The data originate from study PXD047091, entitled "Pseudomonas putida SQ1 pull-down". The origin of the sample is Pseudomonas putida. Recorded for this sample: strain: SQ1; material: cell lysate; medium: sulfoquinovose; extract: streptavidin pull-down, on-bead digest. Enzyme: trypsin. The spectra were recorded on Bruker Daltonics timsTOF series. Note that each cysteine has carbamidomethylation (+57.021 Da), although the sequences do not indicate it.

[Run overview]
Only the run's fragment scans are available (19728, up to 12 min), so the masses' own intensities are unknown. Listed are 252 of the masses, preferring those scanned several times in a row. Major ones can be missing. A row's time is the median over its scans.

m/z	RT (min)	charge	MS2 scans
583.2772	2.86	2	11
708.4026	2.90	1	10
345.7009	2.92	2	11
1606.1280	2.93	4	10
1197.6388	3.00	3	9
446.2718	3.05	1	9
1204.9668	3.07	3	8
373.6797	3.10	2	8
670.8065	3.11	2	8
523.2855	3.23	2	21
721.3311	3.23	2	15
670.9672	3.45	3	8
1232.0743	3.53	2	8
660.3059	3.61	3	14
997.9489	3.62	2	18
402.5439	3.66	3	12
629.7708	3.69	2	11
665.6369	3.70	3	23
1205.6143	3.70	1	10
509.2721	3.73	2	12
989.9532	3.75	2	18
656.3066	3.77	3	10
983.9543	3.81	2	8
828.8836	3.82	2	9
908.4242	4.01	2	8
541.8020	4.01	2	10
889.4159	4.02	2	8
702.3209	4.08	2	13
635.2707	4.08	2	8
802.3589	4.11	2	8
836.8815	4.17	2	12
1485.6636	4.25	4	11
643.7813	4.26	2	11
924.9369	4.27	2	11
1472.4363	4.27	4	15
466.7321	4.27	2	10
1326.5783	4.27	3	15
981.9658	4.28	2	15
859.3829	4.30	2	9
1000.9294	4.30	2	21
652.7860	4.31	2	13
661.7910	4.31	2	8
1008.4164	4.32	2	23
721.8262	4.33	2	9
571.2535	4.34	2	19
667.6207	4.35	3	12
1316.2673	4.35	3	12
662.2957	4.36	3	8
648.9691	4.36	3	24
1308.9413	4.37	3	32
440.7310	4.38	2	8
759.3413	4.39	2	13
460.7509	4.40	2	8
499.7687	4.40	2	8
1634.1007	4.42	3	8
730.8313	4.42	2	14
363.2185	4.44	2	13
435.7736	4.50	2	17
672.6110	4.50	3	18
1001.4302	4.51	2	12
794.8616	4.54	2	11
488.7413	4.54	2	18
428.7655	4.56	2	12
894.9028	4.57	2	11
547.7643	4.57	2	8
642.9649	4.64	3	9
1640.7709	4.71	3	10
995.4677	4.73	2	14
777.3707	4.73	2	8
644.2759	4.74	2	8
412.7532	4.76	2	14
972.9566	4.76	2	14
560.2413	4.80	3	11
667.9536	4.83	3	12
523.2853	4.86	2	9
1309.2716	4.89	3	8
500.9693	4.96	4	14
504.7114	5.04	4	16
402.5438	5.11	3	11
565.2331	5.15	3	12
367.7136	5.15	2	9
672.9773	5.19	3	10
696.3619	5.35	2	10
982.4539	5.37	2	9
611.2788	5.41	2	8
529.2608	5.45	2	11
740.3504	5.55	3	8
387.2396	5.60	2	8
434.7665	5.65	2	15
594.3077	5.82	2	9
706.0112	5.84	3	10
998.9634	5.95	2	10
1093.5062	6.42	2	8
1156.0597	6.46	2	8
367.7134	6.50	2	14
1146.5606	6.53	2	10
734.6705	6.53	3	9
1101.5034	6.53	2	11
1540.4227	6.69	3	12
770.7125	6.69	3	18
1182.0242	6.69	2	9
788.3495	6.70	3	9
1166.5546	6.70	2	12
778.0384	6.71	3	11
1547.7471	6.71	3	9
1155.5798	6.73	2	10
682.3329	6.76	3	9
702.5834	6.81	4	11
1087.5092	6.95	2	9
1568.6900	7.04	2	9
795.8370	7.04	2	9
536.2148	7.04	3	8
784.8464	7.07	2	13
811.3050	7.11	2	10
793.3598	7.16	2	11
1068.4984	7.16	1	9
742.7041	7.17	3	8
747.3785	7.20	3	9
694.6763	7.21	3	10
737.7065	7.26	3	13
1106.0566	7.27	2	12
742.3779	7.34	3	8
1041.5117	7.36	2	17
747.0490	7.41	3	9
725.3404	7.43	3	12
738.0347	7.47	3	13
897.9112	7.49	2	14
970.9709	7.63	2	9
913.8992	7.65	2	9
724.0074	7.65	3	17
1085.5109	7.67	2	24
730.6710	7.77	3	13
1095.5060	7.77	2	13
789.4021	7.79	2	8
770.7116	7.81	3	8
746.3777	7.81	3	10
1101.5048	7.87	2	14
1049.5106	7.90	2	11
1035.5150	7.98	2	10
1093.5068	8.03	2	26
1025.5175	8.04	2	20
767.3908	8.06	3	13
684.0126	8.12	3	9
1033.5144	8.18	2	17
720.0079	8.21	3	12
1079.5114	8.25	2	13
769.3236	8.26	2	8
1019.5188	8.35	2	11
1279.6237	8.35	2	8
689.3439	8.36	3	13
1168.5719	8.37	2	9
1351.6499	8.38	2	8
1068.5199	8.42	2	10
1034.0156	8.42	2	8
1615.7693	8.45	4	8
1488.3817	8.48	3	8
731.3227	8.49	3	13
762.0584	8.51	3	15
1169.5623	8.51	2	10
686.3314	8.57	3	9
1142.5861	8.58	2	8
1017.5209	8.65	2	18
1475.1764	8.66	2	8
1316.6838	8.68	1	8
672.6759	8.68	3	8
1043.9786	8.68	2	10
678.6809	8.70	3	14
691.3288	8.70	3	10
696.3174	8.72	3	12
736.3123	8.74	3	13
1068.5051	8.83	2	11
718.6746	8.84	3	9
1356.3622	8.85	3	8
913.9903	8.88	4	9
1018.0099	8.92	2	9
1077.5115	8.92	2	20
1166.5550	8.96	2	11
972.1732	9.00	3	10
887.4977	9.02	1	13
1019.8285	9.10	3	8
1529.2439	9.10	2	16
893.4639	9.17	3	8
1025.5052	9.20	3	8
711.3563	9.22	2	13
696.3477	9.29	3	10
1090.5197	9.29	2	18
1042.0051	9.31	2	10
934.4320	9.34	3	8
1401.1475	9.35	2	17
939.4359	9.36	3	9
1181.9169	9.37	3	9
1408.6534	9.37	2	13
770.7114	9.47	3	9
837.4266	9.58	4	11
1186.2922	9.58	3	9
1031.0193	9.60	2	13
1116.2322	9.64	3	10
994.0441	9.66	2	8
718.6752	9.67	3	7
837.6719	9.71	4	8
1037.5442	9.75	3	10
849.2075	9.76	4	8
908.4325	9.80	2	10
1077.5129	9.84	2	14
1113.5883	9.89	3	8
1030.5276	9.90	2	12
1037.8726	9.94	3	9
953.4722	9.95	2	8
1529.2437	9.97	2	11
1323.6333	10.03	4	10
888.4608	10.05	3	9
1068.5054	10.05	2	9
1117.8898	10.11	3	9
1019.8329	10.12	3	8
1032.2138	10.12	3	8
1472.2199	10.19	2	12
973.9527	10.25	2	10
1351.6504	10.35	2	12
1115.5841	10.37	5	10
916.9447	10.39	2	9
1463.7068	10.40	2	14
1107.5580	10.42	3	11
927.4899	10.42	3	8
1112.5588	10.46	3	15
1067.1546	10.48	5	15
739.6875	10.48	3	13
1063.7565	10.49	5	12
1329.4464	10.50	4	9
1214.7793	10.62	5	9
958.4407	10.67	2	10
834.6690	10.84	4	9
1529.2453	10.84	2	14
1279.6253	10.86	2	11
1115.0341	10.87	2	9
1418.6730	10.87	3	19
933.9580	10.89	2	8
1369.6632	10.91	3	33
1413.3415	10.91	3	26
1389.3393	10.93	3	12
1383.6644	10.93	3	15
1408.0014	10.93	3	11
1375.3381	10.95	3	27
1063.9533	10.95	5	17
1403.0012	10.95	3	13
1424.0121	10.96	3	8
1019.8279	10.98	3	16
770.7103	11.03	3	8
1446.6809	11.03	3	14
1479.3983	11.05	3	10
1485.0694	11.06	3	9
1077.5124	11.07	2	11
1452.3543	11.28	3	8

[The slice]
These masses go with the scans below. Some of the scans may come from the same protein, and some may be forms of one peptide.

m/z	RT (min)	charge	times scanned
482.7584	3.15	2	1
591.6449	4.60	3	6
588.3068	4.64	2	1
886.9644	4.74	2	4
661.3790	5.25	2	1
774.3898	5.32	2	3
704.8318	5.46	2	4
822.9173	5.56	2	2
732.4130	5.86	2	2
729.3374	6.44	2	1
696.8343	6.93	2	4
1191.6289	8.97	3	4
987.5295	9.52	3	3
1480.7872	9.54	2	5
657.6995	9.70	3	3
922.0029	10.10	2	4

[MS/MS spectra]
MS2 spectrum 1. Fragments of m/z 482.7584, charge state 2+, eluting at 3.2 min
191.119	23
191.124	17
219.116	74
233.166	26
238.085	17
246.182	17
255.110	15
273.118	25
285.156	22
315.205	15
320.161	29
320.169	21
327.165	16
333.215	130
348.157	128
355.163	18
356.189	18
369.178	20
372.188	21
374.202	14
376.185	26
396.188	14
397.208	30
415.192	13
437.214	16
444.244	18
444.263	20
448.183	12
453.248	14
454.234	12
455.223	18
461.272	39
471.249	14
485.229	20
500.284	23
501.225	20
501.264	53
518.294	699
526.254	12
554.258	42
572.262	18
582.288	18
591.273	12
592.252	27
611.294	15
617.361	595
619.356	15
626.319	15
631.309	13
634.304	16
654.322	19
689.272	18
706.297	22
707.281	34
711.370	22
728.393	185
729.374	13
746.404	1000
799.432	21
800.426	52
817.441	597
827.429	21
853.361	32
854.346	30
Marked peaks: y7 746.404, y5 518.294, y8 817.441, y6 617.361, y7-H2O 728.393, y3 333.215, b3 348.157, b2 219.116, y5-NH3 501.264, y8-NH3 800.426, y4 461.272, a3 320.161, int(GQS) 273.118, y5-H2O 500.284, a2 191.119, int(VGQ) 285.156, y8-H2O 799.432, int(VGQS) 372.188, y4-NH3 444.244, y2 246.182, int(GQS-H2O) 255.110, y3-H2O 315.205, y7-NH3 729.374
ID: FAEVGQSVK (0.99)

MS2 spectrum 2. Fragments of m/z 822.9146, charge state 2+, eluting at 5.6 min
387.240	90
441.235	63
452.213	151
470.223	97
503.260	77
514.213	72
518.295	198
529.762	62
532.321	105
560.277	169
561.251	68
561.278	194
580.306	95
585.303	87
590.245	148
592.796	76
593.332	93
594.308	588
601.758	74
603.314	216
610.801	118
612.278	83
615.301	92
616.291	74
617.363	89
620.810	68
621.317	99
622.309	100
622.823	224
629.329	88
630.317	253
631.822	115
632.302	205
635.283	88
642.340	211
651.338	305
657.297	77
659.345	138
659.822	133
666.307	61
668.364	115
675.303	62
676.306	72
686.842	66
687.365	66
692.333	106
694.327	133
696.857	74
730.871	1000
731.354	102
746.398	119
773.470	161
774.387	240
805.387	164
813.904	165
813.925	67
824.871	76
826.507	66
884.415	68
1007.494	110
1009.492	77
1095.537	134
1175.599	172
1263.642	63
Relative to scan 1, the neutral mass is about 680.31 Da heavier. Shared peaks include that scan's y5, y6 and y7.
Marked peaks: y14++ 730.871, y15++ 774.387, y12-H2O++ 622.823, y5 518.295, y11 1175.599, parent-H2O++ 813.904, b5-H2O 452.213, y7 746.398, y12++ 631.822, b5 470.223, y6 617.363
ID: PSPTSPNFAEVGQSVK (0.90)

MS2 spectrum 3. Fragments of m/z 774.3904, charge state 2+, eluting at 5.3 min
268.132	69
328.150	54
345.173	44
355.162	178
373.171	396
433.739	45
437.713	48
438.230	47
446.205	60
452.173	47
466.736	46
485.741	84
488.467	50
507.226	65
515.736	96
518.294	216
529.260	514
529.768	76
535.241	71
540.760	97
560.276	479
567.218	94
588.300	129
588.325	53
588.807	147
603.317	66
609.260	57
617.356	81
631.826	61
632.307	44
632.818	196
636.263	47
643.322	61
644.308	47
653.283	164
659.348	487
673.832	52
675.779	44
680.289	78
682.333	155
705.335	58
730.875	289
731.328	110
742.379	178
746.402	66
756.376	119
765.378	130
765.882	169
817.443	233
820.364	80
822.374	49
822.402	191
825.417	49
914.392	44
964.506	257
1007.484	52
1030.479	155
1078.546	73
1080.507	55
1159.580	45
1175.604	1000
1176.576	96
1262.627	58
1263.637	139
Relative to scan 2, the neutral mass is about 97.05 Da lighter. Recurring here: scan 2's y5, y6, y7, y11, y12++ and y14++. Shifted by that mass: scan 2's b5 to 373.171 (b4 here).
Marked peaks: y11 1175.604, b4 373.171, y14++ 730.875, y9 964.506, y8 817.443, y5 518.294, b4-H2O 355.162, parent-NH3++ 765.882, y13++ 682.333, b10 1030.479, y11++ 13C 588.807, parent-H2O++ 765.378, y11++ 588.300, b7 731.328, y6 617.356, y10 1078.546, b3-H2O 268.132, y7 746.402, y12++ 631.826, int(SPNF) 446.205, y12 1262.627, y13-NH3++ 673.832, a4 345.173, b9-NH3 914.392
ID: SPTSPNFAEVGQSVK (0.99)

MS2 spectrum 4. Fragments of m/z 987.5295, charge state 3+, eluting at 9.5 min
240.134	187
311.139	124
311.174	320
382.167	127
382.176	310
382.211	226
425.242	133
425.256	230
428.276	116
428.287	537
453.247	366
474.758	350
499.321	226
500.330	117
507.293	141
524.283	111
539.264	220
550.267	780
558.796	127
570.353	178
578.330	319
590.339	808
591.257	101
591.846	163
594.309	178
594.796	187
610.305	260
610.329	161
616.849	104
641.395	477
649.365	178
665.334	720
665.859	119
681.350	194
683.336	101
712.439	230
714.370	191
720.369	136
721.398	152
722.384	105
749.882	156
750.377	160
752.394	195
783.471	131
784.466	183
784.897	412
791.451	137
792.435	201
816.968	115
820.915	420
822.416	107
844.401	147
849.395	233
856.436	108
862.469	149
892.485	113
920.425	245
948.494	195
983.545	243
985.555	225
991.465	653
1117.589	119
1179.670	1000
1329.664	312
Marked peaks: y13 1179.670, y13++ 590.339, b5 550.267, b10 991.465, y4 428.287, y7 641.395, b3 382.176, b9 920.425, y11 983.545, b8 849.395, y8 712.439, y5 499.321, y23++ 985.555, int(PAPMAA) 539.264, int(APA) 240.134, y6 570.353, int(PAAAPV) 507.293, y9 783.471, b2 311.139, y14-H2O++ 616.849
ID: FYAPAPMAAAPAAAPVAAAAPVAEAAAAAPALK (0.90)

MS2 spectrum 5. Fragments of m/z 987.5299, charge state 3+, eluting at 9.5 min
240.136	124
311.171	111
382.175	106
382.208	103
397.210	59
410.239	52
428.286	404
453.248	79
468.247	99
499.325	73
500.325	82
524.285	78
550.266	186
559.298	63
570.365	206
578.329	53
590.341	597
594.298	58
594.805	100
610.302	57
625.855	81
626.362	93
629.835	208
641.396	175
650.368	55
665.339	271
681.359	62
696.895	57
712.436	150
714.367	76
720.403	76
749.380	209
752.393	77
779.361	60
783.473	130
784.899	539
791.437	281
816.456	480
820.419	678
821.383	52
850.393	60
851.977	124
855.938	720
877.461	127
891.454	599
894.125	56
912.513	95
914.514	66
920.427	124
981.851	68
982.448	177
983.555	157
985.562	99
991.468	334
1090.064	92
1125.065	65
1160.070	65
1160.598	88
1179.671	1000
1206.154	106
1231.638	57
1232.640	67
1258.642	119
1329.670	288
The same precursor as scan 4 and at about the same time. Recurring here: that scan's y6, y7, y8, y9, y11, y13, y13++ and y23++.
Marked peaks: y13 1179.671, y13++ 590.341, y4 428.286, b10 991.468, y6 570.365, b5 550.266, y7 641.396, y11 983.555, y8 712.436, y9 783.473, b9 920.427, int(APA) 240.136, int(AAAP) 311.171, y28++ 1206.154, b3 382.175, y23++ 985.562, int(PVAEA) 468.247, y10 912.513, y14++ 13C 626.362, y14++ 625.855, y5 499.325, parent-NH3+++ 981.851, int(PVAE) 397.210, y16++ 696.895, int(PVAAA) 410.239
ID: FYAPAPMAAAPAAAPVAAAAPVAEAAAAAPALK (0.90)

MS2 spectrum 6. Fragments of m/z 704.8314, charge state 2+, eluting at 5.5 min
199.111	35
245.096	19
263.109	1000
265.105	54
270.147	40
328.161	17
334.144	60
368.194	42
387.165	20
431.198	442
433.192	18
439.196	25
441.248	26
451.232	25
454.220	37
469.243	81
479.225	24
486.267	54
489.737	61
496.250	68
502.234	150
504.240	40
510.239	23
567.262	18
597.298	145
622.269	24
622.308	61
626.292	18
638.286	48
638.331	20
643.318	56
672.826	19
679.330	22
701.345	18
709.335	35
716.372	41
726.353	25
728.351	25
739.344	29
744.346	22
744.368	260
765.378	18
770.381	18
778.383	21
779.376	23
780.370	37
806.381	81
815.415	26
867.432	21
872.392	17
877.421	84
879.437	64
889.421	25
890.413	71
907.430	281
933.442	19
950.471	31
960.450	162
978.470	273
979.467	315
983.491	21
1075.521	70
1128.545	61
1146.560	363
Marked peaks: y2 263.109, y4 431.198, b11 1146.560, b9 13C 979.467, b8 907.430, b9 978.470, b7 744.368, b9-H2O 960.450, y5 502.234, b6 597.298, b5 469.243, b8-NH3 890.413, b10 1075.521, int(PAAQQ) 496.250, a8 879.437, b11-H2O 1128.545, y3 334.144, int(PAAQQF) 643.318, int(PAAQ) 368.194, a7 716.372, b3 270.147, b2 199.111, a9 950.471, a5 441.248, b5-H2O 451.232, b8-H2O 889.421, int(QFY) 439.196, b7-H2O 726.353, int(QFYA) 510.239, y2-H2O 245.096, int(QQFY) 567.262, int(AQQ) 328.161
ID: TPAAQQFYAPAPM[Oxidation] (0.95)

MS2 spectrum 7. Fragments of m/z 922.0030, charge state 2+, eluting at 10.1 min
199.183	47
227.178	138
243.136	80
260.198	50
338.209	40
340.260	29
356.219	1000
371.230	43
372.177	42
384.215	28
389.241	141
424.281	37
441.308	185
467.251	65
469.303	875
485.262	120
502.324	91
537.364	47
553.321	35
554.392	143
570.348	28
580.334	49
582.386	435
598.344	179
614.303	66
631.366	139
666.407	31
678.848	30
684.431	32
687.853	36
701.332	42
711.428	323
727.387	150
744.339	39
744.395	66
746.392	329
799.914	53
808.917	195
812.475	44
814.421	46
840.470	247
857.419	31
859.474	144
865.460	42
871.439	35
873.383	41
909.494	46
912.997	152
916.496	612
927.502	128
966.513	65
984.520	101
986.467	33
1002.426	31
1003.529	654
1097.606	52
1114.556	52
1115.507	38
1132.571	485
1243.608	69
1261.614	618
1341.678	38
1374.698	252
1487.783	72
Marked peaks: b3 356.219, b4 469.303, y9 1003.529, y11 1261.614, y8 916.496, y10 1132.571, b5 582.386, y6 746.392, b6 711.428, y12 1374.698, b7 840.470, y14++ 808.917, a4 441.308, parent-H2O++ 912.997, y7 859.474, a5 554.392, y3 389.241, y5 631.366, b2 227.178, b8 927.502, int(ELLE) 485.262, b9 984.520, y4 502.324, int(IE) 243.136, y13 1487.783, y11-H2O 1243.608, y13++ 744.395, b9-H2O 966.513, y14-H2O++ 799.914, b10 1097.606, y10-H2O 1114.556, y2 260.198, a2 199.183, b8-H2O 909.494, a7 812.475, y3-H2O 371.230, int(LEE) 372.177, y15++ 865.460, b3-H2O 338.209, b12 1341.678, y12++ 687.853, y12-H2O++ 678.848
ID: LIELLEESGIDELEIK (0.99)

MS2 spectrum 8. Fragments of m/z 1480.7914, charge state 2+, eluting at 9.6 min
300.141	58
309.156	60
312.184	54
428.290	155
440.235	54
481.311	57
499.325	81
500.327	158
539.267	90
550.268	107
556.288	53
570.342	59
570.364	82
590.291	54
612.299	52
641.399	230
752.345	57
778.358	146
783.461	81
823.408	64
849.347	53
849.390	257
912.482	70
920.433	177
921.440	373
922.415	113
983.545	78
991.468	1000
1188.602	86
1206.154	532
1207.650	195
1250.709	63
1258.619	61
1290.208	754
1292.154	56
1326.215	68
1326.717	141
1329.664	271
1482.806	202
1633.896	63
The same neutral mass as scan 5, at another charge and at about the same time. Shared peaks include that scan's b10, y4, y5, y6, y7, y9, y11 and y28++.
Marked peaks: b10 991.468, y30++ 1290.208, y28++ 1206.154, b8 849.390, y7 641.399, b9 920.433, y4 428.290, b7 778.358, b5 550.268, int(PAPMAA) 539.267, y6 570.364, y5 499.325, y9 783.461, y11 983.545, y14 1250.709
ID: FYAPAPMAAAPAAAPVAAAAPVAEAAAAAPALK (0.90)

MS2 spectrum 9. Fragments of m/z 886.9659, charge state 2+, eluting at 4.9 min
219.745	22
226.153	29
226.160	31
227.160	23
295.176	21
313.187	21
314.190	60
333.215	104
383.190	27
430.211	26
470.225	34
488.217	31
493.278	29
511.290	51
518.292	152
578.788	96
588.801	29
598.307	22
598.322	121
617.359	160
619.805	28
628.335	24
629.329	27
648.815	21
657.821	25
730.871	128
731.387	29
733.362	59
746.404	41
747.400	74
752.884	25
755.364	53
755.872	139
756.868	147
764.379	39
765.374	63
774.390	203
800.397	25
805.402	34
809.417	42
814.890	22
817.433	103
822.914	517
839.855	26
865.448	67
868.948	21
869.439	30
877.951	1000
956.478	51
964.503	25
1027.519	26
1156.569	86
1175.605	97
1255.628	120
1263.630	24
Against scan 2, this peptide measures about 128.10 Da heavier. The peaks in common include scan 2's y5, y6, y7, y11, y14++ and y15++. Moved by the same mass: that scan's b5 to 598.322 (b6 here).
Marked peaks: parent-H2O++ 877.951, y16++ 822.914, y15++ 774.390, y6 617.359, y5 518.292, b15-NH3++ 755.872, y14++ 730.871, b6 598.322, b12 1255.628, y3 333.215, y8 817.433, y11 1175.605, b11++ 578.788, b11 1156.569, y15-H2O++ 765.374, b15-H2O++ 755.364, b5 511.290, b9 956.478, b8 809.417, y7 746.404, b15++ 764.379, b9-NH3++ 470.225, b16-NH3++ 805.402, b2 226.153, b5-H2O 493.278, b12-NH3++ 619.805, int(PSPT) 383.190, b10 1027.519, int(PNFA) 430.211, y9 964.503, b3-H2O 295.176, b3 313.187
ID: KPSPTSPNFAEVGQSVK (0.99)

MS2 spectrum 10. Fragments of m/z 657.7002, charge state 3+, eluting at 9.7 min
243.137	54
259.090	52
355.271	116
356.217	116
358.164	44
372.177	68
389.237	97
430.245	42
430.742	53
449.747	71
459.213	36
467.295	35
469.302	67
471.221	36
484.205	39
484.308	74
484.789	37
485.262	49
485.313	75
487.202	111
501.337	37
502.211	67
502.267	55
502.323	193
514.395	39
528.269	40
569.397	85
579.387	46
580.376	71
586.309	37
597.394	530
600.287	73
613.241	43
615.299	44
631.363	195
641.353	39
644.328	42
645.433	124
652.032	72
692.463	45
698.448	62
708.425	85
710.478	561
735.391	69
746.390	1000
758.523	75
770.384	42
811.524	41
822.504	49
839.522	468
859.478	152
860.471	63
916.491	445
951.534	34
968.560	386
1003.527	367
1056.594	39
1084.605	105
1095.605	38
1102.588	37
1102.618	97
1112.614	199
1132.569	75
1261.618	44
Compared with scan 7, the neutral mass is about 128.09 Da heavier. Shared peaks include scan 7's y4, y5, y6, y7, y8, y9, y10 and y11. Moved by the same mass: that scan's b2 to 355.271 (b3 here), b3 to 484.308 (b4 here), b4 to 597.394 (b5 here), b5 to 710.478 (b6 here), b6 to 839.522 (b7 here).
Marked peaks: y6 746.390, b6 710.478, b5 597.394, b7 839.522, y8 916.491, b8 968.560, y9 1003.527, b10 1112.614, y5 631.363, y4 502.323, y7 859.478, b3 355.271, int(LIE) 356.217, int(DELE) 487.202, y3 389.237, a5 569.397, y10 1132.569, b4 484.308, parent-NH3+++ 652.032, y8-H2O++ 449.747, b5-NH3 580.376, b13++ 735.391, int(LEE) 372.177, int(LIEL) 469.302, y9++ 502.267, int(EE) 259.090, b7-NH3 822.504, int(ELLE) 485.262, b5-H2O 579.387, b6-H2O 692.463, y11 1261.618, y7++ 430.245, a7 811.524, b10-NH3 1095.605, b8++ 484.789, b8-NH3 951.534
ID: KLIELLEESGIDELEIK (0.99)

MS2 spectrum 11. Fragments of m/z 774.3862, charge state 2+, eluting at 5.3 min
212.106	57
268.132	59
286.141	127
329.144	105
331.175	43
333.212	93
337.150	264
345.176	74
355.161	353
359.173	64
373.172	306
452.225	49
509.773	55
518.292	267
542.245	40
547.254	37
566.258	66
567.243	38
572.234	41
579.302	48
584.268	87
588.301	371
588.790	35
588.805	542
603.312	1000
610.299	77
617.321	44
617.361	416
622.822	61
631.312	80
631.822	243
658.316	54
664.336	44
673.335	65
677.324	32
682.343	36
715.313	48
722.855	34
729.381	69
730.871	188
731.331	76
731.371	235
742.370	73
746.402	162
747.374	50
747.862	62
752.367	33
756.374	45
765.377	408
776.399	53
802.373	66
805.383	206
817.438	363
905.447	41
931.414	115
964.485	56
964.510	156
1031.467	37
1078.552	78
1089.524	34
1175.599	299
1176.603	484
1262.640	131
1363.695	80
Same precursor as scan 3 and at about the same time. The peaks in common include that scan's y9, y10, y11, y11++, y12, y12++, y13++ and y14++.
Marked peaks: y6 617.361, parent-H2O++ 765.377, y11++ 588.301, y8 817.438, b4-H2O 355.161, b4 373.172, y11 1175.599, y5 518.292, y12++ 631.822, y14++ 13C 731.371, y14++ 730.871, y7 746.402, y9 964.510, y12 1262.640, b3 286.141, b9 931.414, y3 333.212, b6 584.268, y13 1363.695, y10 1078.552, b7 731.331, a4 345.176, y7-NH3 729.381, b8 802.373, b6-H2O 566.258, y13-H2O++ 673.335, int(PNF) 359.173, y12-H2O++ 622.822, b3-H2O 268.132, int(PNFAEV) 658.316, y11-H2O++ 579.302, b6-NH3 567.243, y13++ 682.343
ID: SPTSPNFAEVGQSVK (0.99)

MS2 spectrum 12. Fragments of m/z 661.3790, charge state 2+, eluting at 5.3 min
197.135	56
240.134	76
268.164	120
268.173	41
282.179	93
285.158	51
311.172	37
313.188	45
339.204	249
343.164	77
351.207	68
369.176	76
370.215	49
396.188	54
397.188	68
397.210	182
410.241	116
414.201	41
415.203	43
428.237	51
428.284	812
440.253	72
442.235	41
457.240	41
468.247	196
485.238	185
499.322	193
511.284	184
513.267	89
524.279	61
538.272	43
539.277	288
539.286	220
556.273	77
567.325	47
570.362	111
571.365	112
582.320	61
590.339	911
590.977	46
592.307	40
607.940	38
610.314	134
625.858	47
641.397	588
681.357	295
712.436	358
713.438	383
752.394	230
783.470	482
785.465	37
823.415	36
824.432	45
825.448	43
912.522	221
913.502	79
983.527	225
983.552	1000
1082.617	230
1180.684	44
Against scan 4, this peptide measures about 1638.82 Da lighter. Shared peaks include that scan's y4, y5, y6, y7, y8, y9, y11 and y13++.
Marked peaks: y11 983.552, y13++ 590.339, y4 428.284, y7 641.397, y9 783.470, y8 712.436, b8 681.357, b4 339.204, b9 752.394, y12 1082.617, y10 912.522, b6 539.286, int(PVAEA) 468.247, y5 499.322, a6 511.284, int(PVAE) 397.210, b7 610.314, int(APV) 268.164, b5 410.241, y6 570.362, int(PAL) 282.179, b3 240.134, a7 582.320, int(AAAA) 285.158, y14++ 625.858, b7-H2O 592.307, int(AAAP) 311.172
ID: AAPVAEAAAAAPALK (0.99)

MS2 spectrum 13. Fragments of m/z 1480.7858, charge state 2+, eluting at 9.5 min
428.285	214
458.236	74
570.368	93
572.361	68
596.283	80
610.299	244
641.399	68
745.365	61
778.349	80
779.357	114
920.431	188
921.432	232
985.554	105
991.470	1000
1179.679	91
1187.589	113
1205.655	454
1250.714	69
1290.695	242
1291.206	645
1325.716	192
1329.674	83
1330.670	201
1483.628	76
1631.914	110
Same neutral mass as scan 4, in a different charge state and at about the same time. Recurring here: scan 4's b9, b10, y4, y7, y13 and y23++.
Marked peaks: b10 991.470, y4 428.285, y31++ 1325.716, b9 920.431, y23++ 985.554, y6 570.368, y13 1179.679, b7 778.349, y14 1250.714, y7 641.399
ID: FYAPAPMAAAPAAAPVAAAAPVAEAAAAAPALK (0.90)

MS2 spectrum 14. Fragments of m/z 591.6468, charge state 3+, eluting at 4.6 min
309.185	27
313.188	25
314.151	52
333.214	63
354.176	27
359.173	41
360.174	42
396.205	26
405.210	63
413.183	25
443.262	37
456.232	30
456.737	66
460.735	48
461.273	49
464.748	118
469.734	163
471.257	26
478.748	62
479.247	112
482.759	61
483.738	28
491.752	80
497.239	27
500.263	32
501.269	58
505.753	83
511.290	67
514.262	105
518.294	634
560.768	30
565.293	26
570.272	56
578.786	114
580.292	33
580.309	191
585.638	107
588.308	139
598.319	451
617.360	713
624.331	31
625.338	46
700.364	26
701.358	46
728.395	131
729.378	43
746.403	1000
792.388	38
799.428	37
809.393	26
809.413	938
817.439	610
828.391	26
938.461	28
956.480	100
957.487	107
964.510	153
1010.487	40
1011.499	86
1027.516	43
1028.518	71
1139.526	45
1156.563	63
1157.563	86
The same neutral mass as scan 9, in a different charge state and at about the same time. Recurring here: scan 9's b11, b11++, y3, y5, y6, y7, y8 and y9.
Marked peaks: y7 746.403, b8 809.413, y6 617.360, y5 518.294, y8 817.439, b6 598.319, b6-H2O 580.309, b9-H2O++ 469.734, y9 964.510, y11++ 588.308, y7-H2O 728.395, b11++ 578.786, b9 13C 957.487, parent-H2O+++ 585.638, b10++ 514.262, b9 956.480, b11 13C 1157.563, b10-NH3++ 505.753, b5 511.290, y3 333.214, b8++ 405.210, b11 1156.563, b9++ 478.748, y9++ 482.759, y5-NH3 501.269, b11-NH3++ 570.272, y4 461.273, b11-NH3 1139.526, y7-NH3 729.378, b10 1027.516, int(PNF) 359.173, b10-NH3 1010.487, b8-NH3 792.388, y8-H2O 799.428, y4-H2O 443.262, b9-H2O 938.461, int(PTSPN) 497.239, y6++ 309.185, b8-H2O++ 396.205, b3 313.188
ID: KPSPTSPNFAEVGQSVK (0.99)

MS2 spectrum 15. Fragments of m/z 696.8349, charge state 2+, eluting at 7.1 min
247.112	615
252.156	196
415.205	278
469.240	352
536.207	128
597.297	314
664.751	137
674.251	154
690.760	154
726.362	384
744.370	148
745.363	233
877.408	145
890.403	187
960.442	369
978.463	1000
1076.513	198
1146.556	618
Against scan 6, this peptide measures about 15.99 Da lighter. Shared peaks include that scan's b5, b6, b7, b9 and b11. Shifted by that mass: that scan's y2 to 247.112, y4 to 415.205.
Marked peaks: b9 978.463, b11 1146.556, y2 247.112, b7-H2O 726.362, b9-H2O 960.442, b5 469.240, b6 597.297, y4 415.205, b8-NH3 890.403, b7 744.370
ID: TPAAQQFYAPAPM (0.90)

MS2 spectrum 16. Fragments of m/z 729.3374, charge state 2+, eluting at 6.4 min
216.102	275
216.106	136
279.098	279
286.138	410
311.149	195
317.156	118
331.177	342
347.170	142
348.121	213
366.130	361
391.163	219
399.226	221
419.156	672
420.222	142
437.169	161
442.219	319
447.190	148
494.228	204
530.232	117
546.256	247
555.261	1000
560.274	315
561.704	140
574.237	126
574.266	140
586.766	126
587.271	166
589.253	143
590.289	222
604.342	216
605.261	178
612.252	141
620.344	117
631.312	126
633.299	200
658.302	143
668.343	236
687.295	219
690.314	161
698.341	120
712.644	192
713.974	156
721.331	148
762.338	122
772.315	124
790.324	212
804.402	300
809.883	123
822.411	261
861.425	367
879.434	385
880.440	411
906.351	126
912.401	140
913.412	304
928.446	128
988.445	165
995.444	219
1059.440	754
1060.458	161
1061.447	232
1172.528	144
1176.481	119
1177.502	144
Marked peaks: y4 555.261, y8 1059.440, b3 286.138, b5 546.256, y5 668.343, b4 399.226, y8-CH4SO 995.444, y5-CH4SO 604.342, b7 790.324, y9++ 13C 587.271, int(DALM[Oxidation]) 447.190, y9 1172.528, y7 912.401, y9++ 586.766, b7-H2O 772.315, y8++ 530.232
ID: VDALM[Oxidation]DEINFM[Oxidation]K (0.50)

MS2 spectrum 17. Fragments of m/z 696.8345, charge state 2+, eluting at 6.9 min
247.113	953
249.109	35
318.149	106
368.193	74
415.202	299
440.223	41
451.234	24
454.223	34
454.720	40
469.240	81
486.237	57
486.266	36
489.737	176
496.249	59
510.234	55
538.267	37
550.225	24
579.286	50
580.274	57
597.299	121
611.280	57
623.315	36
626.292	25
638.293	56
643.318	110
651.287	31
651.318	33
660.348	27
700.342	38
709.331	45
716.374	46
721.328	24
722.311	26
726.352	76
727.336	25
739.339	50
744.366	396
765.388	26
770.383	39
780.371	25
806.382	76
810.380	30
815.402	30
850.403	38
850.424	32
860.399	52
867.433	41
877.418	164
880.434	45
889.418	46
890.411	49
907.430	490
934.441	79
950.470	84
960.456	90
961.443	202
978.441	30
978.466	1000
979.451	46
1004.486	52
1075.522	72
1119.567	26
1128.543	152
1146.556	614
Same precursor as scan 15 and at about the same time. The peaks in common include that scan's b5, b6, b7, b9, b11, y2 and y4.
Marked peaks: b9 978.466, y2 247.113, b11 1146.556, b8 907.430, b7 744.366, y4 415.202, b9-NH3 961.443, b11-H2O 1128.543, b6 597.299, int(PAAQQF) 643.318, y3 318.149, b9-H2O 960.456, a9 950.470, b5 469.240, b7-H2O 726.352, int(PAAQ) 368.193, b10 1075.522, int(PAAQQ) 496.249, b6-NH3 580.274, y5 486.237, int(QFYA) 510.234, b6-H2O 579.286, b8-NH3 890.411, a7 716.374, b8-H2O 889.418, b7-NH3 727.336, b5-H2O 451.234
ID: TPAAQQFYAPAPM (0.95)

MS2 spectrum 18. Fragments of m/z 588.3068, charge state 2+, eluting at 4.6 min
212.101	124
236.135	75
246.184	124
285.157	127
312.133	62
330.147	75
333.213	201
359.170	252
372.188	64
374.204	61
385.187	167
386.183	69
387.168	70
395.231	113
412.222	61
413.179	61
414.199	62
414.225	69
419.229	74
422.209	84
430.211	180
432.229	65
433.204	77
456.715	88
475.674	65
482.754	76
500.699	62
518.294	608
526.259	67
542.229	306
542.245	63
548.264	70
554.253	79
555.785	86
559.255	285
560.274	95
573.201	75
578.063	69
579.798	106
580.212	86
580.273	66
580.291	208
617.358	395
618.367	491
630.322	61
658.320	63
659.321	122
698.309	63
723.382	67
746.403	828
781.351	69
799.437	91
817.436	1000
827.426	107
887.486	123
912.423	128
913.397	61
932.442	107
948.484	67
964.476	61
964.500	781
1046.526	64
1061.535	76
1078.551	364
Compared with scan 1, the neutral mass is about 211.10 Da heavier. The peaks in common include that scan's y2, y3, y5, y6, y7 and y8. Shifted by that mass: that scan's b2 to 430.211 (b4 here), b3 to 559.255 (b5 here).
Marked peaks: y8 817.436, y7 746.403, y9 964.500, y5 518.294, y6 617.358, y10 1078.551, b5-NH3 542.229, b5 559.255, b3 359.170, y3 333.213, b4 430.211, b9-H2O 912.423, int(VGQ) 285.157, b2 212.101, y2 246.184, parent-NH3++ 579.798, y8-H2O 799.437, y9++ 482.754, y10-NH3 1061.535, int(VGQS) 372.188, b6 658.320, b7-NH3 698.309, int(EVGQ) 414.199, a6 630.322, b9-NH3 913.397, b4-NH3 413.179
ID: PNFAEVGQSVK (0.99)

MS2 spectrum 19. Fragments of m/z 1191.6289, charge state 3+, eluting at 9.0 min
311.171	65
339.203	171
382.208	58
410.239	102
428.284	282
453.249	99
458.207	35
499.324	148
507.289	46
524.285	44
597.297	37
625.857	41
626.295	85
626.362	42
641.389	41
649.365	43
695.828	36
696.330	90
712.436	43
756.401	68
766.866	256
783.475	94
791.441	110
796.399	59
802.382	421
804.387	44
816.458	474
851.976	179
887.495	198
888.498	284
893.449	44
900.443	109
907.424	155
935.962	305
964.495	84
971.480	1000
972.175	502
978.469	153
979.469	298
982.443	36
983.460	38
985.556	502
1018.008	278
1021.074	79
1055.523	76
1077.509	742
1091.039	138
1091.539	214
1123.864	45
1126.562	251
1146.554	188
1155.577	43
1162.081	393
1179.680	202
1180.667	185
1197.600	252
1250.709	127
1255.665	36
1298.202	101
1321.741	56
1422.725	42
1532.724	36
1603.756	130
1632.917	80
Marked peaks: y23++ 985.556, y4 428.284, y13 1179.680, b11 1146.554, int(AAPV) 339.203, b8 907.424, b9 978.469, y5 499.324, b16 1603.756, y14 1250.709, int(PVAAA) 410.239, y30++ 1298.202, y9 783.475, y24++ 1021.074, int(AAAP) 311.171, y15 1321.741, int(PAAAPV) 507.289, y8 712.436, y14++ 13C 626.362, y7 641.389, y14++ 625.857, b6 597.297, b15 1532.724, int(PM[Oxidation]AAA) 458.207
ID: TPAAQQFYAPAPM[Oxidation]AAAPAAAPVAAAAPVAEAAAAAPALK (0.40)

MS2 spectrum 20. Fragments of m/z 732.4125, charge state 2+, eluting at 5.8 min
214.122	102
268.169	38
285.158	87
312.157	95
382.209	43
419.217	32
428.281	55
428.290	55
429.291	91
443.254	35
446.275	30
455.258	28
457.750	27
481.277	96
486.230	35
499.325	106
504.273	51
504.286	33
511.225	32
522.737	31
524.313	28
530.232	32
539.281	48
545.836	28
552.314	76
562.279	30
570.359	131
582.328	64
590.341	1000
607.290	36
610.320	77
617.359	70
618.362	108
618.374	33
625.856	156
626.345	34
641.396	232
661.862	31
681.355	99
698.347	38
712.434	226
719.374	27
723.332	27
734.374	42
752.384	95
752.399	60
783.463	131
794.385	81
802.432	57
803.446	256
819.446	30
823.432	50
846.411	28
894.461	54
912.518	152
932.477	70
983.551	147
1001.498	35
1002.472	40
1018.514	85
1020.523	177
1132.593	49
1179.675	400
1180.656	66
Compared with scan 12, this peptide measures about 142.07 Da heavier. Recurring here: scan 12's y6, y7, y8, y9, y10, y11, y13++ and y14++. Moved by the same mass: that scan's b3 to 382.209 (b5 here), b4 to 481.277 (b6 here), b5 to 552.314 (b7 here), b6 to 681.355 (b8 here), b7 to 752.399 (b9 here).
Marked peaks: y13++ 590.341, y13 1179.675, y7 641.396, y8 712.434, y14++ 625.856, y10 912.518, y11 983.551, y6 570.359, y9 783.463, y5 499.325, b3 214.122, b8 681.355, b6 481.277, b4 285.158, b13-H2O 1018.514, b7 552.314, b9 752.399, y4 428.290, b11 894.461, b10 823.432, int(PVAEAA) 539.281, b5 382.209, b9-H2O 734.374
ID: AAAAPVAEAAAAAPALK (0.99)

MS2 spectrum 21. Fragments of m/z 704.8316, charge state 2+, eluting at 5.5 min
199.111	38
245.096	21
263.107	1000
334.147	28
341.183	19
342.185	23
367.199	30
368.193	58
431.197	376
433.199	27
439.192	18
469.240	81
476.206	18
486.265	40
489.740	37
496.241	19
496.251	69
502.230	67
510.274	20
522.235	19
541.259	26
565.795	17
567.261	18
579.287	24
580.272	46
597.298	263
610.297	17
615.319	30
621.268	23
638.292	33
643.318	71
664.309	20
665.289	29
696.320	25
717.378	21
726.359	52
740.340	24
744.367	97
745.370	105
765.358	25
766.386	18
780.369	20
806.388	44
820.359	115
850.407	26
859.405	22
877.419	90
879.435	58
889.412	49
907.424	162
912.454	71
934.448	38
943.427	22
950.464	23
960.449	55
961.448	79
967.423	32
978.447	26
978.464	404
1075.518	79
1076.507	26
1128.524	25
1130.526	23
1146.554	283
The same precursor as scan 6 and at about the same time. The peaks in common include that scan's b8, b9, b10, b11, y2, y3, y4 and y5.
Marked peaks: y2 263.107, b9 978.464, y4 431.197, b11 1146.554, b6 597.298, b8 907.424, b7 744.367, b5 469.240, b9-NH3 961.448, b10 1075.518, int(PAAQQF) 643.318, int(PAAQQ) 496.251, y5 502.230, int(PAAQ) 368.193, a8 879.435, b9-H2O 960.449, b7-H2O 726.359, b8-H2O 889.412, b6-NH3 580.272, b2 199.111, y4-CH4SO 367.199, y6 665.289, y3 334.147, parent-NH3++ 696.320, b6-H2O 579.287, y2-H2O 245.096, b4 341.183
ID: TPAAQQFYAPAPM[Oxidation] (0.95); TPAAQQFYAPAP[Oxidation]M (0.05)
The peaks do not settle the modification site.

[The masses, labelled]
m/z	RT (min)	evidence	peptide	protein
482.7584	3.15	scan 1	FAEVGQSVK	Biotin carboxyl carrier protein of acetyl-CoA carboxylase (A0A1Y3LEW6)
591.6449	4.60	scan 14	KPSPTSPNFAEVGQSVK	Biotin carboxyl carrier protein of acetyl-CoA carboxylase (A0A1Y3LEW6)
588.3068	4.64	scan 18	PNFAEVGQSVK	Biotin carboxyl carrier protein of acetyl-CoA carboxylase (A0A1Y3LEW6)
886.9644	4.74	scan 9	KPSPTSPNFAEVGQSVK	Biotin carboxyl carrier protein of acetyl-CoA carboxylase (A0A1Y3LEW6)
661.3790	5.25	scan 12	AAPVAEAAAAAPALK	Biotin carboxyl carrier protein of acetyl-CoA carboxylase (A0A1Y3LEW6)
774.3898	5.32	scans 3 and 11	SPTSPNFAEVGQSVK	Biotin carboxyl carrier protein of acetyl-CoA carboxylase (A0A1Y3LEW6)
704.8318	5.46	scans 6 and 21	TPAAQQFYAPAPM[Oxidation]	Biotin carboxyl carrier protein of acetyl-CoA carboxylase (A0A1Y3LEW6)
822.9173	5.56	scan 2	PSPTSPNFAEVGQSVK	Biotin carboxyl carrier protein of acetyl-CoA carboxylase (A0A1Y3LEW6)
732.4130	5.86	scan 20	AAAAPVAEAAAAAPALK	Biotin carboxyl carrier protein of acetyl-CoA carboxylase (A0A1Y3LEW6)
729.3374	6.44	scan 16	VDALM[Oxidation]DEINFM[Oxidation]K (uncertain)	KRT5 of Homo sapiens (or a close relative), a contaminant, if the peptide is right
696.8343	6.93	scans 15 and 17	TPAAQQFYAPAPM	Biotin carboxyl carrier protein of acetyl-CoA carboxylase (A0A1Y3LEW6)
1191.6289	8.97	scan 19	TPAAQQFYAPAPM[Oxidation]AAAPAAAPVAAAAPVAEAAAAAPALK (only a guess)	a variant or close relative of Biotin carboxyl carrier protein of acetyl-CoA carboxylase (A0A1Y3LEW6), if the peptide is right
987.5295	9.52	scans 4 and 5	FYAPAPMAAAPAAAPVAAAAPVAEAAAAAPALK	a variant or close relative of Biotin carboxyl carrier protein of acetyl-CoA carboxylase (A0A1Y3LEW6)
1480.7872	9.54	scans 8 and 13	FYAPAPMAAAPAAAPVAAAAPVAEAAAAAPALK	a variant or close relative of Biotin carboxyl carrier protein of acetyl-CoA carboxylase (A0A1Y3LEW6)
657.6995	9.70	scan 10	KLIELLEESGIDELEIK	Biotin carboxyl carrier protein of acetyl-CoA carboxylase (A0A1Y3LEW6)
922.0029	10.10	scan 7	LIELLEESGIDELEIK	Biotin carboxyl carrier protein of acetyl-CoA carboxylase (A0A1Y3LEW6)

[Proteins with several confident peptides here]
- Scans 1, 2, 3, 4, 5, 6, 7, 8, 9, 10, 11, 12, 13, 14, 15, 17, 18, 20 and 21: 11 peptides of Biotin carboxyl carrier protein of acetyl-CoA carboxylase (B8W72_06200, A0A1Y3LEW6) or of its close relatives. Scan 19 may belong here too.